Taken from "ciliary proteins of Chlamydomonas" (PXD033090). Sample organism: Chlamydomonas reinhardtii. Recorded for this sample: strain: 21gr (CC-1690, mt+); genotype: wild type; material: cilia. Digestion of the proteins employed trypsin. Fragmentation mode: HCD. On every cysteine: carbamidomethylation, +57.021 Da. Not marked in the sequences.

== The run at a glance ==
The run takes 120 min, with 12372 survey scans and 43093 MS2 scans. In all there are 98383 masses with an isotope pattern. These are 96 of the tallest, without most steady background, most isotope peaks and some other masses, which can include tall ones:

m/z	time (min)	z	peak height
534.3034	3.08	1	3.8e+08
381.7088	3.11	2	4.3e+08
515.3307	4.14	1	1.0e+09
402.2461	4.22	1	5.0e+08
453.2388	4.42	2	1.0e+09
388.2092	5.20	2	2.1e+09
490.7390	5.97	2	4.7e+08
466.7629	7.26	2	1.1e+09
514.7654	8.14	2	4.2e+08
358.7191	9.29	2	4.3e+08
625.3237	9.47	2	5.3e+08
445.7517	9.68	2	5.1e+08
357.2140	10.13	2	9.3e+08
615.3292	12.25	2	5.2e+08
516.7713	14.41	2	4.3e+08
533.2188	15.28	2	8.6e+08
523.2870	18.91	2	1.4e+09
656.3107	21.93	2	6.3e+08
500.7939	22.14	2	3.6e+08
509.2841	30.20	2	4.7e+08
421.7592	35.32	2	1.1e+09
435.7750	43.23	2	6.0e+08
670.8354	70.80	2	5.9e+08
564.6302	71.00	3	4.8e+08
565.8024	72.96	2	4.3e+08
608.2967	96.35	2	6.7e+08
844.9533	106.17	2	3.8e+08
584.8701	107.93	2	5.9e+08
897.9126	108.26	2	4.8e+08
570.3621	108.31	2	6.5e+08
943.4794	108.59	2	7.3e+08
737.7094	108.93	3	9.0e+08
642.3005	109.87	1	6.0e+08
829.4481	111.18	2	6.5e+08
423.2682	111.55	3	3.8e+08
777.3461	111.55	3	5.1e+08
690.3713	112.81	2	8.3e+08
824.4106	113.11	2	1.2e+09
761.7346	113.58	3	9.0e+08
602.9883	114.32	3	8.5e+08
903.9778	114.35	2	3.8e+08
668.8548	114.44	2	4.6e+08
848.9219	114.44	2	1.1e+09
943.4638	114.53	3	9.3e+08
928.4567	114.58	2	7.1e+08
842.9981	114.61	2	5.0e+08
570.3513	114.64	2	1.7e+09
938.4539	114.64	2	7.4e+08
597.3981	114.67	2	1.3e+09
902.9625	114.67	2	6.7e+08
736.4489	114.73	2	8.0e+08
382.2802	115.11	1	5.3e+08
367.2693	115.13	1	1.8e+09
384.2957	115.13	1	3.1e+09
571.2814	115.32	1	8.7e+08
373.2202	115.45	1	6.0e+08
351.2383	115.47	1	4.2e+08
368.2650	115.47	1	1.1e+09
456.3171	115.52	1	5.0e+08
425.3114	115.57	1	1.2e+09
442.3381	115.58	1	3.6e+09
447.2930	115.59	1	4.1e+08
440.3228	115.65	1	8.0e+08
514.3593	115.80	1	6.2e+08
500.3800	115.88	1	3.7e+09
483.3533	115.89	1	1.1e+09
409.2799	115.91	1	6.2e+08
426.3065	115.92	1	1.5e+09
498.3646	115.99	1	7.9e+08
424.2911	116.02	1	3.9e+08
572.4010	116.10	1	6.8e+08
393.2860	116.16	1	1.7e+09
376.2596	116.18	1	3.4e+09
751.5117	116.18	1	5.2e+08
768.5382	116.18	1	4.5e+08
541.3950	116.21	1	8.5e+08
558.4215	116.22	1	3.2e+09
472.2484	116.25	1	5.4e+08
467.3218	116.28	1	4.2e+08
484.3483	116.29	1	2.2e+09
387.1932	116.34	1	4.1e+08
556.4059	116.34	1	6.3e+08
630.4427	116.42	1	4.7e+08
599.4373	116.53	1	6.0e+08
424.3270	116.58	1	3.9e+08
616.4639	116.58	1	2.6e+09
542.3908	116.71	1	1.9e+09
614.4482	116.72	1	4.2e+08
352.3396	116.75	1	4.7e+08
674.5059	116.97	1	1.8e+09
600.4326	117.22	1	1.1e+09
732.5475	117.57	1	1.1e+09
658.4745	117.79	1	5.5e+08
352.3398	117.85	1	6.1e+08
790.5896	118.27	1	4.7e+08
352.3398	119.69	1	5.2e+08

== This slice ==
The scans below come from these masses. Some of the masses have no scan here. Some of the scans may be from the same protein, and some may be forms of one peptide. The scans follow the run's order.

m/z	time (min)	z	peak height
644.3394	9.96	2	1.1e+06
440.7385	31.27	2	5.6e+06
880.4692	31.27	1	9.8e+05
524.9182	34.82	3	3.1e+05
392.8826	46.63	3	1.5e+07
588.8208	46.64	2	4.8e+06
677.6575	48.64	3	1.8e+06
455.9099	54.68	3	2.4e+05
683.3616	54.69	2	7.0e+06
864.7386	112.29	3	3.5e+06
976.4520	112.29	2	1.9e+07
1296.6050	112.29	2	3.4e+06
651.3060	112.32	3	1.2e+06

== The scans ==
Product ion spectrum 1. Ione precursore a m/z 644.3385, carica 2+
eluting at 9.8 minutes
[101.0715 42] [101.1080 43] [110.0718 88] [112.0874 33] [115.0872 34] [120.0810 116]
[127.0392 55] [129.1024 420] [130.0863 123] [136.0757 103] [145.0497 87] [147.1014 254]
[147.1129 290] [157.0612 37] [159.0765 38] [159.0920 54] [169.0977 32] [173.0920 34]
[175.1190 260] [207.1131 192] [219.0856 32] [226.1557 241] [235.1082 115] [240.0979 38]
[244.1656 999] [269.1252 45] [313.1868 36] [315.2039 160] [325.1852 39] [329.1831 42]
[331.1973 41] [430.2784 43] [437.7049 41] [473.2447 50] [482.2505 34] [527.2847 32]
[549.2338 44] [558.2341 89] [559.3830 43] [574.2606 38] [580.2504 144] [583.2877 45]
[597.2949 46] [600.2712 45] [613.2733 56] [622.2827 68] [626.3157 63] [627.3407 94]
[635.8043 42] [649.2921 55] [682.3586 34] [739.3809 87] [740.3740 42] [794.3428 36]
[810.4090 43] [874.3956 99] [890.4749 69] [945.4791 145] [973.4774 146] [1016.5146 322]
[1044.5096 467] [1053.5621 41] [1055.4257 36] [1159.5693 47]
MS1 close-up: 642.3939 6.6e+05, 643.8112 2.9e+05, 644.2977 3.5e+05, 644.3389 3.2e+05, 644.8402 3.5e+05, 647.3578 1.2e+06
Proposed sequence: AYEERPGAVAPK
Certainty: confident
Runners-up: none close
Protein: Uncharacterized protein (CHLRE_08g375050v5, A8IZF3)
Peak assignments:
mz,ion
101.1080,imm. K
112.0874,imm. R-NH3
129.1024,y(1)-H2O
130.0863,y(1)-NH3
136.0757,imm. Y
147.1129,y(1)
169.0977,internal AP
207.1131,a(2)
226.1557,y(2)-H2O
235.1082,b(2)
244.1656,y(2)
315.2039,y(3)
325.1852,internal PGAV
437.7049,b(8)²⁺
527.2847,y(10)²⁺
649.2921,b(5)
874.3956,b(8)
945.4791,a(9)
973.4774,b(9)
1016.5146,a(10)
1044.5096,b(10)
1053.5621,y(10)

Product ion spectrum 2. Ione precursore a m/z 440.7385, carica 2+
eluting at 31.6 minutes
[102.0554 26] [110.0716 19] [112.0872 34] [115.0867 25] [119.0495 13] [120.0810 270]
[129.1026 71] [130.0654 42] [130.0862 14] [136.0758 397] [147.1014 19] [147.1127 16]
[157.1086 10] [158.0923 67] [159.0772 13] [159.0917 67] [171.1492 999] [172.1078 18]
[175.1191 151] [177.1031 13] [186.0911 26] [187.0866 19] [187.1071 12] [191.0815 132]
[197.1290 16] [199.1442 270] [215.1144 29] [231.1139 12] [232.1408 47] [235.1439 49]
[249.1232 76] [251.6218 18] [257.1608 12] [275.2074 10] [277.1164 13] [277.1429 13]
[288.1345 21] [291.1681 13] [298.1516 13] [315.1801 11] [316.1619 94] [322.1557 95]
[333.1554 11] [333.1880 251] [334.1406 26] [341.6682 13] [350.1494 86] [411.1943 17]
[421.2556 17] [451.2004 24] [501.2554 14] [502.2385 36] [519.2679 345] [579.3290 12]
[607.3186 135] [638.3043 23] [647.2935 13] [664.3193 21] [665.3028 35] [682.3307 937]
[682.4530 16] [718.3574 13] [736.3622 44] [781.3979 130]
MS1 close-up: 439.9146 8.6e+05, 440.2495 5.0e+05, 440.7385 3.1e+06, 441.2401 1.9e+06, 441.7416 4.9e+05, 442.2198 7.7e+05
Proposed sequence: VVYWTGR
Certainty: confident
Runners-up: none close
Protein: Uncharacterized protein (CHLRE_08g375050v5, A8IZF3)
Peak assignments:
mz,ion
112.0872,imm. R-NH3
136.0758,imm. Y
157.1086,y(1)-H2O
158.0923,y(1)-NH3
159.0772,internal TG
159.0917,imm. W
171.1492,a(2)
175.1191,y(1)
199.1442,b(2)
215.1144,y(2)-NH3
232.1408,y(2)
251.6218,y(4)-NH3²⁺
288.1345,internal WT
315.1801,y(3)-H2O
316.1619,y(3)-NH3
322.1557,internal YW-CO
333.1554,y(5)-NH3²⁺
333.1880,y(3)
341.6682,y(5)²⁺
350.1494,internal YW
451.2004,internal YWT
501.2554,y(4)-H2O
502.2385,y(4)-NH3
519.2679,y(4)
664.3193,y(5)-H2O
665.3028,y(5)-NH3
682.3307,y(5)
781.3979,y(6)

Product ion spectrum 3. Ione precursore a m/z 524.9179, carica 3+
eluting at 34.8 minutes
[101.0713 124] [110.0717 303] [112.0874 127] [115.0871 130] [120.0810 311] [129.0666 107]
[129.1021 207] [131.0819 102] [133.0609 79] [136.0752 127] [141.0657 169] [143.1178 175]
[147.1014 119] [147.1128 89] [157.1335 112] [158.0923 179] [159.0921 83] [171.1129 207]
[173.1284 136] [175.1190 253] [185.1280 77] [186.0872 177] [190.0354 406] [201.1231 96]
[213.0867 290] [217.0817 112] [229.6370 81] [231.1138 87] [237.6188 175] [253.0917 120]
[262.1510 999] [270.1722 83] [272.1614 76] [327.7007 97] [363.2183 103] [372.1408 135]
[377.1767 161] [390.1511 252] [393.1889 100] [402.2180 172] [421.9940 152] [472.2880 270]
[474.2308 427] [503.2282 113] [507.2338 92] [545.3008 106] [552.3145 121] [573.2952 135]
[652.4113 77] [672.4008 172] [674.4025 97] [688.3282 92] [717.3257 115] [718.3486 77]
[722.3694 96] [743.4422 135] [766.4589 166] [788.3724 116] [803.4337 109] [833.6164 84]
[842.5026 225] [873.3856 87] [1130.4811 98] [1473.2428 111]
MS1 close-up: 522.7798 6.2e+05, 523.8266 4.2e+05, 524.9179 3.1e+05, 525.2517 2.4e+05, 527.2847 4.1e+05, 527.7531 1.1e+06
Proposed sequence: DHHIVDAPDVPDSR
Certainty: confident
Runners-up: none close
Protein: Uncharacterized protein (CHLRE_08g375050v5, A8IZF3)
Peak assignments:
mz,ion
110.0717,imm. H
112.0874,imm. R-NH3
158.0923,y(1)-NH3
175.1190,y(1)
237.6188,y(4)²⁺
253.0917,b(2)
262.1510,y(2)
372.1408,b(3)-H2O
377.1767,y(3)
390.1511,b(3)
393.1889,y(7)²⁺
474.2308,y(4)
503.2282,b(4)
573.2952,y(5)
688.3282,y(6)
717.3257,b(6)
788.3724,b(7)

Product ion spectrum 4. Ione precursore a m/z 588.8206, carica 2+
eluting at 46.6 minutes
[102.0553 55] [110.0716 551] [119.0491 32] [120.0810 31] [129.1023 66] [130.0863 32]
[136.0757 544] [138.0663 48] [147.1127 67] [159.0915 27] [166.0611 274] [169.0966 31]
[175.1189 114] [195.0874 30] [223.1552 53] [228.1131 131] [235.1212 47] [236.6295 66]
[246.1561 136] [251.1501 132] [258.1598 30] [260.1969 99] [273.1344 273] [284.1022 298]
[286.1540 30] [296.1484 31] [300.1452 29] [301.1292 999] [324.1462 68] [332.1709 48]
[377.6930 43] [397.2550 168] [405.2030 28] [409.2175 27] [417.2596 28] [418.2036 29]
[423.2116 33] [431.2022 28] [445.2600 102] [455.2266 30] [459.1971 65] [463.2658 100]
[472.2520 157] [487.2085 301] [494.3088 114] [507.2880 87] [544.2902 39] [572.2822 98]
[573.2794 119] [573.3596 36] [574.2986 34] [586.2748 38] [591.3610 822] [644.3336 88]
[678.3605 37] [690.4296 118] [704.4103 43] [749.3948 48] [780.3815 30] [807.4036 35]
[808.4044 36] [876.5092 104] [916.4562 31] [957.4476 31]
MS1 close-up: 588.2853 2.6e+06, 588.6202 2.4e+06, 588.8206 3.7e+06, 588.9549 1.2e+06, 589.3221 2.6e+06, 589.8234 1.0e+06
Proposed sequence: YHWVPPHLK
Certainty: confident
Runners-up: none close
Protein: Uncharacterized protein (CHLRE_08g375050v5, A8IZF3)
Peak assignments:
mz,ion
110.0716,imm. H
129.1023,y(1)-H2O
130.0863,y(1)-NH3
136.0757,imm. Y
147.1127,y(1)
159.0915,imm. W
223.1552,internal HL-CO
235.1212,internal PH
251.1501,internal HL
258.1598,internal WV-CO
260.1969,y(2)
273.1344,a(2)
286.1540,internal WV
296.1484,internal HW-CO
301.1292,b(2)
324.1462,internal HW
332.1709,internal PPH
397.2550,y(3)
423.2116,internal HWV
487.2085,b(3)
494.3088,y(4)
507.2880,y(8)²⁺
586.2748,b(4)
591.3610,y(5)
690.4296,y(6)
780.3815,b(6)
876.5092,y(7)
Probably co-isolated: YTGHIPASEYATPEAR/3 at m/z 588.29, with y(1) 175.1189, y(2) 246.1561, b(4) 459.1971, y(4) 472.2520, b(5) 572.2822, y(6) 644.3336, y(7) 807.4036

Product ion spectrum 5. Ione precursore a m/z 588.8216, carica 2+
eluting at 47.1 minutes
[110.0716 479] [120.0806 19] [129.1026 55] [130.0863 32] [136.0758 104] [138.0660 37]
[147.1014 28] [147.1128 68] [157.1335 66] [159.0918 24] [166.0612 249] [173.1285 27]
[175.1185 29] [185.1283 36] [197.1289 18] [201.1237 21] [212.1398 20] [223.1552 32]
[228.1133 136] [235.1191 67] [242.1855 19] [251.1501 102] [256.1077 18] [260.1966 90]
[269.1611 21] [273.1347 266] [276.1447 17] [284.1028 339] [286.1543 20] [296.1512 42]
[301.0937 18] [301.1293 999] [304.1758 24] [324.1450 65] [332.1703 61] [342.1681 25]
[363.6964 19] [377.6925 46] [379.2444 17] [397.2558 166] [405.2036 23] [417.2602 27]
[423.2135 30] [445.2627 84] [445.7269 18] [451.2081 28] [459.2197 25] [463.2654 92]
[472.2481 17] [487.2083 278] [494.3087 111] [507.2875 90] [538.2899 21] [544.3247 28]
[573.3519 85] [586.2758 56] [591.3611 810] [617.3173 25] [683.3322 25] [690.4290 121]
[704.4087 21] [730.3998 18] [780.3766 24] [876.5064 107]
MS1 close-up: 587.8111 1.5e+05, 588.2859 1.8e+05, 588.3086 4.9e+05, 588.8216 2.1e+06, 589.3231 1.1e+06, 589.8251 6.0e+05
Same precursor as scan 4. The peaks in common include that scan's y(1), y(2), y(3), y(4), y(5), y(6), y(7) and y(8)²⁺.
Proposed sequence: YHWVPPHLK
Certainty: confident
Runners-up: none close
Protein: Uncharacterized protein (CHLRE_08g375050v5, A8IZF3)
Peak assignments:
mz,ion
110.0716,imm. H
129.1026,y(1)-H2O
130.0863,y(1)-NH3
136.0758,imm. Y
147.1128,y(1)
159.0918,imm. W
197.1289,internal VP
223.1552,internal HL-CO
235.1191,internal PH
242.1855,y(2)-H2O
251.1501,internal HL
260.1966,y(2)
273.1347,a(2)
286.1543,internal WV
296.1512,internal HW-CO
301.1293,b(2)
324.1450,internal HW
332.1703,internal PPH
342.1681,b(5)²⁺
379.2444,y(3)-H2O
397.2558,y(3)
423.2135,internal HWV
459.2197,b(7)²⁺
487.2083,b(3)
494.3087,y(4)
507.2875,y(8)²⁺
586.2758,b(4)
591.3611,y(5)
683.3322,b(5)
690.4290,y(6)
780.3766,b(6)
876.5064,y(7)

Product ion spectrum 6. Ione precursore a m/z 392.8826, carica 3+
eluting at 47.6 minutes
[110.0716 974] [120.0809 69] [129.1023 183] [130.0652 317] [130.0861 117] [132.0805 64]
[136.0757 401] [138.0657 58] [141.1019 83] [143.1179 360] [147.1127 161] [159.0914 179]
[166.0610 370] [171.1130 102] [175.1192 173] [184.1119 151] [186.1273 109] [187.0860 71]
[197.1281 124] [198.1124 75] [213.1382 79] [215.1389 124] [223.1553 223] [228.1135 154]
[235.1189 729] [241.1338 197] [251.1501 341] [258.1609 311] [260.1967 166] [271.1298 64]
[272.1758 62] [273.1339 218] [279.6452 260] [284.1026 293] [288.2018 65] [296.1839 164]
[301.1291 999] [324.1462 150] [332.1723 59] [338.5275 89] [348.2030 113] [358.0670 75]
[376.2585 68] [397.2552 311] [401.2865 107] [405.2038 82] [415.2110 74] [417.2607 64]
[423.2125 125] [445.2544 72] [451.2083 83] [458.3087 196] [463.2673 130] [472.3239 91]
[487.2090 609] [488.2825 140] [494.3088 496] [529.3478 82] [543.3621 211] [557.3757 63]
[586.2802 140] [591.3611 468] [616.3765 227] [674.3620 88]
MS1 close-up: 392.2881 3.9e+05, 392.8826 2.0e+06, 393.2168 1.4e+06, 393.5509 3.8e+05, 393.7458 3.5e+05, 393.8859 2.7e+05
The same neutral mass as scan 4, at another charge. The peaks in common include scan 4's b(2), b(3), b(4), y(1), y(2), y(3), y(4) and y(5).
Proposed sequence: YHWVPPHLK
Certainty: confident
Runners-up: none close
Protein: Uncharacterized protein (CHLRE_08g375050v5, A8IZF3)
Peak assignments:
mz,ion
110.0716,imm. H
129.1023,y(1)-H2O
130.0861,y(1)-NH3
136.0757,imm. Y
147.1127,y(1)
159.0914,imm. W
197.1281,internal VP
223.1553,internal HL-CO
235.1189,internal PH
251.1501,internal HL
260.1967,y(2)
273.1339,a(2)
296.1839,y(5)²⁺
301.1291,b(2)
324.1462,internal HW
332.1723,internal PPH
338.5275,y(8)³⁺
348.2030,internal PHL
397.2552,y(3)
423.2125,internal HWV
445.2544,internal PPHL
487.2090,b(3)
494.3088,y(4)
586.2802,b(4)
591.3611,y(5)

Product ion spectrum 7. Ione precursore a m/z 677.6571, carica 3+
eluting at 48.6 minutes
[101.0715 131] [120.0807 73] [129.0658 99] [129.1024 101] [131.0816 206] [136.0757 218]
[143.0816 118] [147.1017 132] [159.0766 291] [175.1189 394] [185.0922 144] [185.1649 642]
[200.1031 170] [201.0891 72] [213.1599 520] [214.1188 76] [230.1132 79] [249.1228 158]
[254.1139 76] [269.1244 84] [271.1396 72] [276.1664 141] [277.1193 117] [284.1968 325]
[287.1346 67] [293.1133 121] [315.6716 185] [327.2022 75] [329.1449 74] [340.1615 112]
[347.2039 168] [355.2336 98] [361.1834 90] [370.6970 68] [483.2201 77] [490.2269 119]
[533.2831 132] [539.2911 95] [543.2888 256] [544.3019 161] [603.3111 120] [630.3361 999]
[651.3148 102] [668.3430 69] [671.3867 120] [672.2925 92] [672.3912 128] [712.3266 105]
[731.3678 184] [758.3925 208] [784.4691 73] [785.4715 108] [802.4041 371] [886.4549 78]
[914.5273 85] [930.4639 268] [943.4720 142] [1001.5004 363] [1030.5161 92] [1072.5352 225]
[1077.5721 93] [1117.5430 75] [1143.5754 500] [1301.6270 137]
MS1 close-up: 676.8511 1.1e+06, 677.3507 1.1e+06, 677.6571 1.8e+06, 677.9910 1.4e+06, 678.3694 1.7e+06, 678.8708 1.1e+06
Proposed sequence: SAAGAEATAPSSSGQQPWATR
Certainty: confident
Runners-up: none close
Protein: Uncharacterized protein (CHLRE_08g375050v5, A8IZF3)
Peak assignments:
mz,ion
101.0715,imm. Q
131.0816,a(2)
159.0766,b(2)
175.1189,y(1)
200.1031,internal AAG
230.1132,b(3)
269.1244,b(4)-H2O
271.1396,internal AAGA
276.1664,y(2)
287.1346,b(4)
315.6716,y(5)²⁺
329.1449,internal AGAE
340.1615,b(5)-H2O
347.2039,y(3)
370.6970,y(6)-H2O²⁺
533.2831,y(4)
630.3361,y(5)
651.3148,y(12)²⁺
712.3266,b(9)-H2O
758.3925,y(6)
886.4549,y(7)
943.4720,y(8)
1030.5161,y(9)
1117.5430,y(10)
1301.6270,y(12)
Probably co-isolated: LVAAAQAQLEADR/2 at m/z 678.37, with b(2) 213.1599, b(3) 284.1968, b(4) 355.2336, y(3) 361.1834, y(4) 490.2269, y(5) 603.3111, y(6) 731.3678, y(7) 802.4041, y(8) 930.4639, y(9) 1001.5004, y(10) 1072.5352, y(11) 1143.5754

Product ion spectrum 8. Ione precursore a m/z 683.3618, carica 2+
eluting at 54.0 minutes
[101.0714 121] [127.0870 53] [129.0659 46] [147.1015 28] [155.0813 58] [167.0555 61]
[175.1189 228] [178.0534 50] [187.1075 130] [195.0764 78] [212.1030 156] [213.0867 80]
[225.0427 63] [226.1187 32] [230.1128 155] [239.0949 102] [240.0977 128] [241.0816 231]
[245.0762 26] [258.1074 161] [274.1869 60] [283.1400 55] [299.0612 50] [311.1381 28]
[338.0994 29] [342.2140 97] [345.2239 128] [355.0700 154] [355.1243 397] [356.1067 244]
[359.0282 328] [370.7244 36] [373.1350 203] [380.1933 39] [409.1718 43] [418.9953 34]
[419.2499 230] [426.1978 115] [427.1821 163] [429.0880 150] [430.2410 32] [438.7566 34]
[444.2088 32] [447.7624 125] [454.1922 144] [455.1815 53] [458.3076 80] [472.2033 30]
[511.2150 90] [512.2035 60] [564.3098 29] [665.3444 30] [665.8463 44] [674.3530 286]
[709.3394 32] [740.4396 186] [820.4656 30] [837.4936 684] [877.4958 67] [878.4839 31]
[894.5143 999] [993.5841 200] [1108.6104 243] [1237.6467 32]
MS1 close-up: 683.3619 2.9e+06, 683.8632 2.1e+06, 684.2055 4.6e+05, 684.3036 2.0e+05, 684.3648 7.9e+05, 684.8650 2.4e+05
Proposed sequence: QEDVGPGPQLAVR
Certainty: confident
Runners-up: none close
Protein: Uncharacterized protein (CHLRE_08g375050v5, A8IZF3)
Peak assignments:
mz,ion
101.0714,a(1)
127.0870,internal GP-CO
155.0813,internal GP
175.1189,y(1)
212.1030,internal GPG
226.1187,internal PQ
230.1128,a(2)
240.0977,b(2)-H2O
241.0816,b(2)-NH3
245.0762,internal ED
258.1074,b(2)
274.1869,y(2)
283.1400,internal GPQ
342.2140,y(6)²⁺
345.2239,y(3)
355.1243,b(3)-H2O
356.1067,b(3)-NH3
370.7244,y(7)²⁺
373.1350,b(3)
380.1933,internal PGPQ
419.2499,y(8)²⁺
444.2088,a(4)
447.7624,y(9)²⁺
454.1922,b(4)-H2O
455.1815,b(4)-NH3
458.3076,y(4)
472.2033,b(4)
511.2150,b(5)-H2O
512.2035,b(5)-NH3
564.3098,internal PGPQLA
674.3530,parent-H2O²⁺
740.4396,y(7)
820.4656,y(8)-NH3
837.4936,y(8)
877.4958,y(9)-NH3
894.5143,y(9)
993.5841,y(10)
1108.6104,y(11)
1237.6467,y(12)

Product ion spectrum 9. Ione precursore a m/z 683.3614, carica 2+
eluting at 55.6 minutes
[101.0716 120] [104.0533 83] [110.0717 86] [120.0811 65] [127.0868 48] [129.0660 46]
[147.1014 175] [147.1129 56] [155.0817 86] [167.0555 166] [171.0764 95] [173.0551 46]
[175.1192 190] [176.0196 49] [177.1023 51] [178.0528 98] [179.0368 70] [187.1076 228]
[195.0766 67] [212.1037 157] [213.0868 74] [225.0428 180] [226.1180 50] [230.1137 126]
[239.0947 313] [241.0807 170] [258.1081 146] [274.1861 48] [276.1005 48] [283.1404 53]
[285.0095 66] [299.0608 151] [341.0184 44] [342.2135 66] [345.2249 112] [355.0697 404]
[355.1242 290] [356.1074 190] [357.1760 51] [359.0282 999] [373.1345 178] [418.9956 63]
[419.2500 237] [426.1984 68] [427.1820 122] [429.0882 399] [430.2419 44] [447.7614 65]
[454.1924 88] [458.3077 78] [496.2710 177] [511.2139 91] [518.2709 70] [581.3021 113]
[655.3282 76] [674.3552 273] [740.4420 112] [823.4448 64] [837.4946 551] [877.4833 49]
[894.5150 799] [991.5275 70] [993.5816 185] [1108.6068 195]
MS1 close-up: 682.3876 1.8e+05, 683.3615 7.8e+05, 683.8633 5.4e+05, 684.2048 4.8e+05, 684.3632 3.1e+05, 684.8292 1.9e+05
Same precursor as scan 8, but 2 min later. Recurring here: that scan's y(6)²⁺, y(7), y(8), y(8)²⁺, y(9), y(9)²⁺, y(10) and y(11).
Proposed sequence: QEDVGPGPQLAVR
Certainty: confident
Runners-up: none close
Protein: Uncharacterized protein (CHLRE_08g375050v5, A8IZF3)
Peak assignments:
mz,ion
101.0716,a(1)
127.0868,internal GP-CO
155.0817,internal GP
175.1192,y(1)
212.1037,internal GPG
226.1180,internal PQ
230.1137,a(2)
241.0807,b(2)-NH3
258.1081,b(2)
274.1861,y(2)
283.1404,internal GPQ
342.2135,y(6)²⁺
345.2249,y(3)
355.1242,b(3)-H2O
356.1074,b(3)-NH3
373.1345,b(3)
419.2500,y(8)²⁺
447.7614,y(9)²⁺
454.1924,b(4)-H2O
458.3077,y(4)
511.2139,b(5)-H2O
674.3552,parent-H2O²⁺
740.4420,y(7)
837.4946,y(8)
877.4833,y(9)-NH3
894.5150,y(9)
993.5816,y(10)
1108.6068,y(11)

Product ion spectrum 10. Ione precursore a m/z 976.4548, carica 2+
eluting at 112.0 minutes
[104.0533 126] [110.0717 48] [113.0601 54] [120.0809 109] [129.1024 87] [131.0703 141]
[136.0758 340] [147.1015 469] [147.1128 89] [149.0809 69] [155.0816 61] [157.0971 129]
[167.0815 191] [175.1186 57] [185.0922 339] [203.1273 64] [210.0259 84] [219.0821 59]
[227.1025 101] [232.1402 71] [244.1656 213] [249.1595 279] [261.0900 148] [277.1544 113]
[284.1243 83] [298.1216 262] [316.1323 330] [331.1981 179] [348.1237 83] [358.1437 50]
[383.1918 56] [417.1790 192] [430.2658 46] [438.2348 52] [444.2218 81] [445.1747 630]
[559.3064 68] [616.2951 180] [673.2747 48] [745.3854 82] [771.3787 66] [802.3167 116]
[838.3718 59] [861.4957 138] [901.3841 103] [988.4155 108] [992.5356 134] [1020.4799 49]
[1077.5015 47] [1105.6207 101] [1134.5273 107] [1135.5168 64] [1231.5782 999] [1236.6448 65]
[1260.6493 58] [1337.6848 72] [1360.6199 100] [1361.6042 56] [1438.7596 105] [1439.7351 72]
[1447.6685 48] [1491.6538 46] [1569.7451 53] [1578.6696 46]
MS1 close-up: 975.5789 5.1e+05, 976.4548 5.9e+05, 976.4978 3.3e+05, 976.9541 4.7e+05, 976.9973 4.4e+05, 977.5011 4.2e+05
Proposed sequence: YLPSMEPGGGSMWEVSPK
Certainty: confident
Runners-up: none close
Protein: Uncharacterized protein (CHLRE_08g375050v5, A8IZF3)
Peak assignments:
mz,ion
104.0533,imm. M
129.1024,y(1)-H2O
136.0758,imm. Y
147.1128,y(1)
244.1656,y(2)
249.1595,a(2)
277.1544,b(2)
284.1243,internal EPG
298.1216,internal PSM-H2O
316.1323,internal PSM
331.1981,y(3)
348.1237,internal SME
358.1437,internal MEP
430.2658,y(4)
445.1747,internal PSME
559.3064,y(5)
616.2951,y(12)²⁺
745.3854,y(6)
838.3718,y(16)²⁺
1020.4799,y(9)
1077.5015,y(10)
1134.5273,y(11)
1231.5782,y(12)
1360.6199,y(13)
1491.6538,y(14)

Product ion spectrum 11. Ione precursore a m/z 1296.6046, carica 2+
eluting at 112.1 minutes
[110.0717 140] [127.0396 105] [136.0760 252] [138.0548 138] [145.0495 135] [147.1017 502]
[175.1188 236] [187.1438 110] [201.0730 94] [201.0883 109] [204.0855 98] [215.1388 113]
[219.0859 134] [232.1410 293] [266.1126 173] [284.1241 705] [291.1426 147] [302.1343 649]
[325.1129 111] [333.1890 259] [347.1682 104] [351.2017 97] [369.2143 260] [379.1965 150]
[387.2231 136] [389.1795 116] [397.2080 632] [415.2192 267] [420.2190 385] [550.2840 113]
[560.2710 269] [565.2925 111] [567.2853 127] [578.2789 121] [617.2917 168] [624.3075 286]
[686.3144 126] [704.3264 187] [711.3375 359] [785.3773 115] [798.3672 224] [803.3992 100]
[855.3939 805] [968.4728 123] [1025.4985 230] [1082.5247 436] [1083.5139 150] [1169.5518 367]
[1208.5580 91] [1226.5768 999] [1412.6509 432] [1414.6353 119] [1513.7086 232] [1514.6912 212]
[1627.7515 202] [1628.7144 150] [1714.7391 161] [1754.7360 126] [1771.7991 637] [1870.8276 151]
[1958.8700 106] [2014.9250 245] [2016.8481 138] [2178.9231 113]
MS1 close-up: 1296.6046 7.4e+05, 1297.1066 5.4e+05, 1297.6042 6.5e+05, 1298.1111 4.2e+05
Proposed sequence: EATLYGSVGSNTWGSGGLGSSGFSTGR
Certainty: confident
Runners-up: none close
Protein: Uncharacterized protein (CHLRE_08g375050v5, A8IZF3)
Peak assignments:
mz,ion
136.0760,imm. Y
175.1188,y(1)
187.1438,internal TL-CO
201.0883,b(2)
215.1388,internal TL
232.1410,y(2)
284.1241,b(3)-H2O
302.1343,b(3)
333.1890,y(3)
387.2231,a(4)
397.2080,b(4)-H2O
415.2192,b(4)
420.2190,y(4)
550.2840,a(5)
560.2710,b(5)-H2O
567.2853,y(5)
578.2789,b(5)
617.2917,b(6)-H2O
624.3075,y(6)
704.3264,b(7)-H2O
711.3375,y(7)
798.3672,y(8)
803.3992,b(8)-H2O
855.3939,y(9)
968.4728,y(10)
1025.4985,y(11)
1082.5247,y(12)
1169.5518,y(13)
1208.5580,y(14)-H2O
1226.5768,y(14)
1412.6509,y(15)
1513.7086,y(16)
1627.7515,y(17)
1771.7991,y(19)
2014.9250,y(22)

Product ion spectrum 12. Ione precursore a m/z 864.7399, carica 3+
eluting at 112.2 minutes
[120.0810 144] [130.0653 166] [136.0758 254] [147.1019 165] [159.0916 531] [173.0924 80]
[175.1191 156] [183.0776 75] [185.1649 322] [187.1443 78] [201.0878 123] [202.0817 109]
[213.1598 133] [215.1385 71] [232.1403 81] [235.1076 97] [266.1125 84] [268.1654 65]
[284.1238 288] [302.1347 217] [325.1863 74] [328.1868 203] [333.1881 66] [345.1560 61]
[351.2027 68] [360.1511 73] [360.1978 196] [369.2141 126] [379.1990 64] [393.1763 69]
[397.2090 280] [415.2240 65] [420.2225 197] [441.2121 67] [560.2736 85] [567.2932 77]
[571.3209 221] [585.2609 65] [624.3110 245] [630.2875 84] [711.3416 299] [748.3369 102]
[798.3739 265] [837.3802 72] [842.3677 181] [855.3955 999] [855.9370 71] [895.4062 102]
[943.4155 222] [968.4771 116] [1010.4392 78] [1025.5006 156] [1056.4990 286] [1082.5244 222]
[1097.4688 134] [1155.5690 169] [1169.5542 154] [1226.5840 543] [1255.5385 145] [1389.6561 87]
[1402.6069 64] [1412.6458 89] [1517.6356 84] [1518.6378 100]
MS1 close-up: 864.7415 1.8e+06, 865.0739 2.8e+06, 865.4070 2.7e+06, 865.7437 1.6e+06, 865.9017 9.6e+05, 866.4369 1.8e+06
The same neutral mass as scan 11, at another charge and at about the same time. The peaks in common include that scan's y(8), y(9), y(10), y(11), y(12), y(13), y(14) and y(15).
Proposed sequence: EATLYGSVGSNTWGSGGLGSSGFSTGR
Certainty: confident
Runners-up: none close
Protein: Uncharacterized protein (CHLRE_08g375050v5, A8IZF3)
Peak assignments:
mz,ion
120.0810,imm. F
136.0758,imm. Y
159.0916,imm. W
173.0924,a(2)
175.1191,y(1)
183.0776,b(2)-H2O
187.1443,internal TL-CO
201.0878,b(2)
202.0817,internal SN
215.1385,internal TL
232.1403,y(2)
235.1076,internal FS
284.1238,b(3)-H2O
302.1347,b(3)
333.1881,y(3)
345.1560,internal TWG
360.1511,internal GSNT
393.1763,internal GFST
397.2090,b(4)-H2O
420.2225,y(4)
560.2736,b(5)-H2O
567.2932,y(5)
624.3110,y(6)
711.3416,y(7)
798.3739,y(8)
837.3802,y(9)-H2O
855.3955,y(9)
968.4771,y(10)
1025.5006,y(11)
1082.5244,y(12)
1169.5542,y(13)
1226.5840,y(14)
1412.6458,y(15)

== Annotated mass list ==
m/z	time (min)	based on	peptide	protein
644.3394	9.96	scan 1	AYEERPGAVAPK	Uncharacterized protein (A8IZF3)
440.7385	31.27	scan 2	VVYWTGR	Uncharacterized protein (A8IZF3)
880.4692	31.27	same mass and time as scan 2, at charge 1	VVYWTGR	Uncharacterized protein (A8IZF3)
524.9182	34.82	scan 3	DHHIVDAPDVPDSR	Uncharacterized protein (A8IZF3)
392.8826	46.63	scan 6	YHWVPPHLK	Uncharacterized protein (A8IZF3)
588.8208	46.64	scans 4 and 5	YHWVPPHLK	Uncharacterized protein (A8IZF3)
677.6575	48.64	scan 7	SAAGAEATAPSSSGQQPWATR	Uncharacterized protein (A8IZF3)
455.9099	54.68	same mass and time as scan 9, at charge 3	QEDVGPGPQLAVR	Uncharacterized protein (A8IZF3)
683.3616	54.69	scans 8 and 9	QEDVGPGPQLAVR	Uncharacterized protein (A8IZF3)
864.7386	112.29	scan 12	EATLYGSVGSNTWGSGGLGSSGFSTGR	Uncharacterized protein (A8IZF3)
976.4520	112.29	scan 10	YLPSMEPGGGSMWEVSPK	Uncharacterized protein (A8IZF3)
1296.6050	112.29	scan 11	EATLYGSVGSNTWGSGGLGSSGFSTGR	Uncharacterized protein (A8IZF3)
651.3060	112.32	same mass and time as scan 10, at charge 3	YLPSMEPGGGSMWEVSPK	Uncharacterized protein (A8IZF3)

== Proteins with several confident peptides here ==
- Scans 1, 2, 3, 4, 5, 6, 7, 8, 9, 10, 11 and 12: 8 peptides of Uncharacterized protein (CHLRE_08g375050v5, A8IZF3). These scans cover residues 46-78, 103-145 and 162-206 of its 287 residues.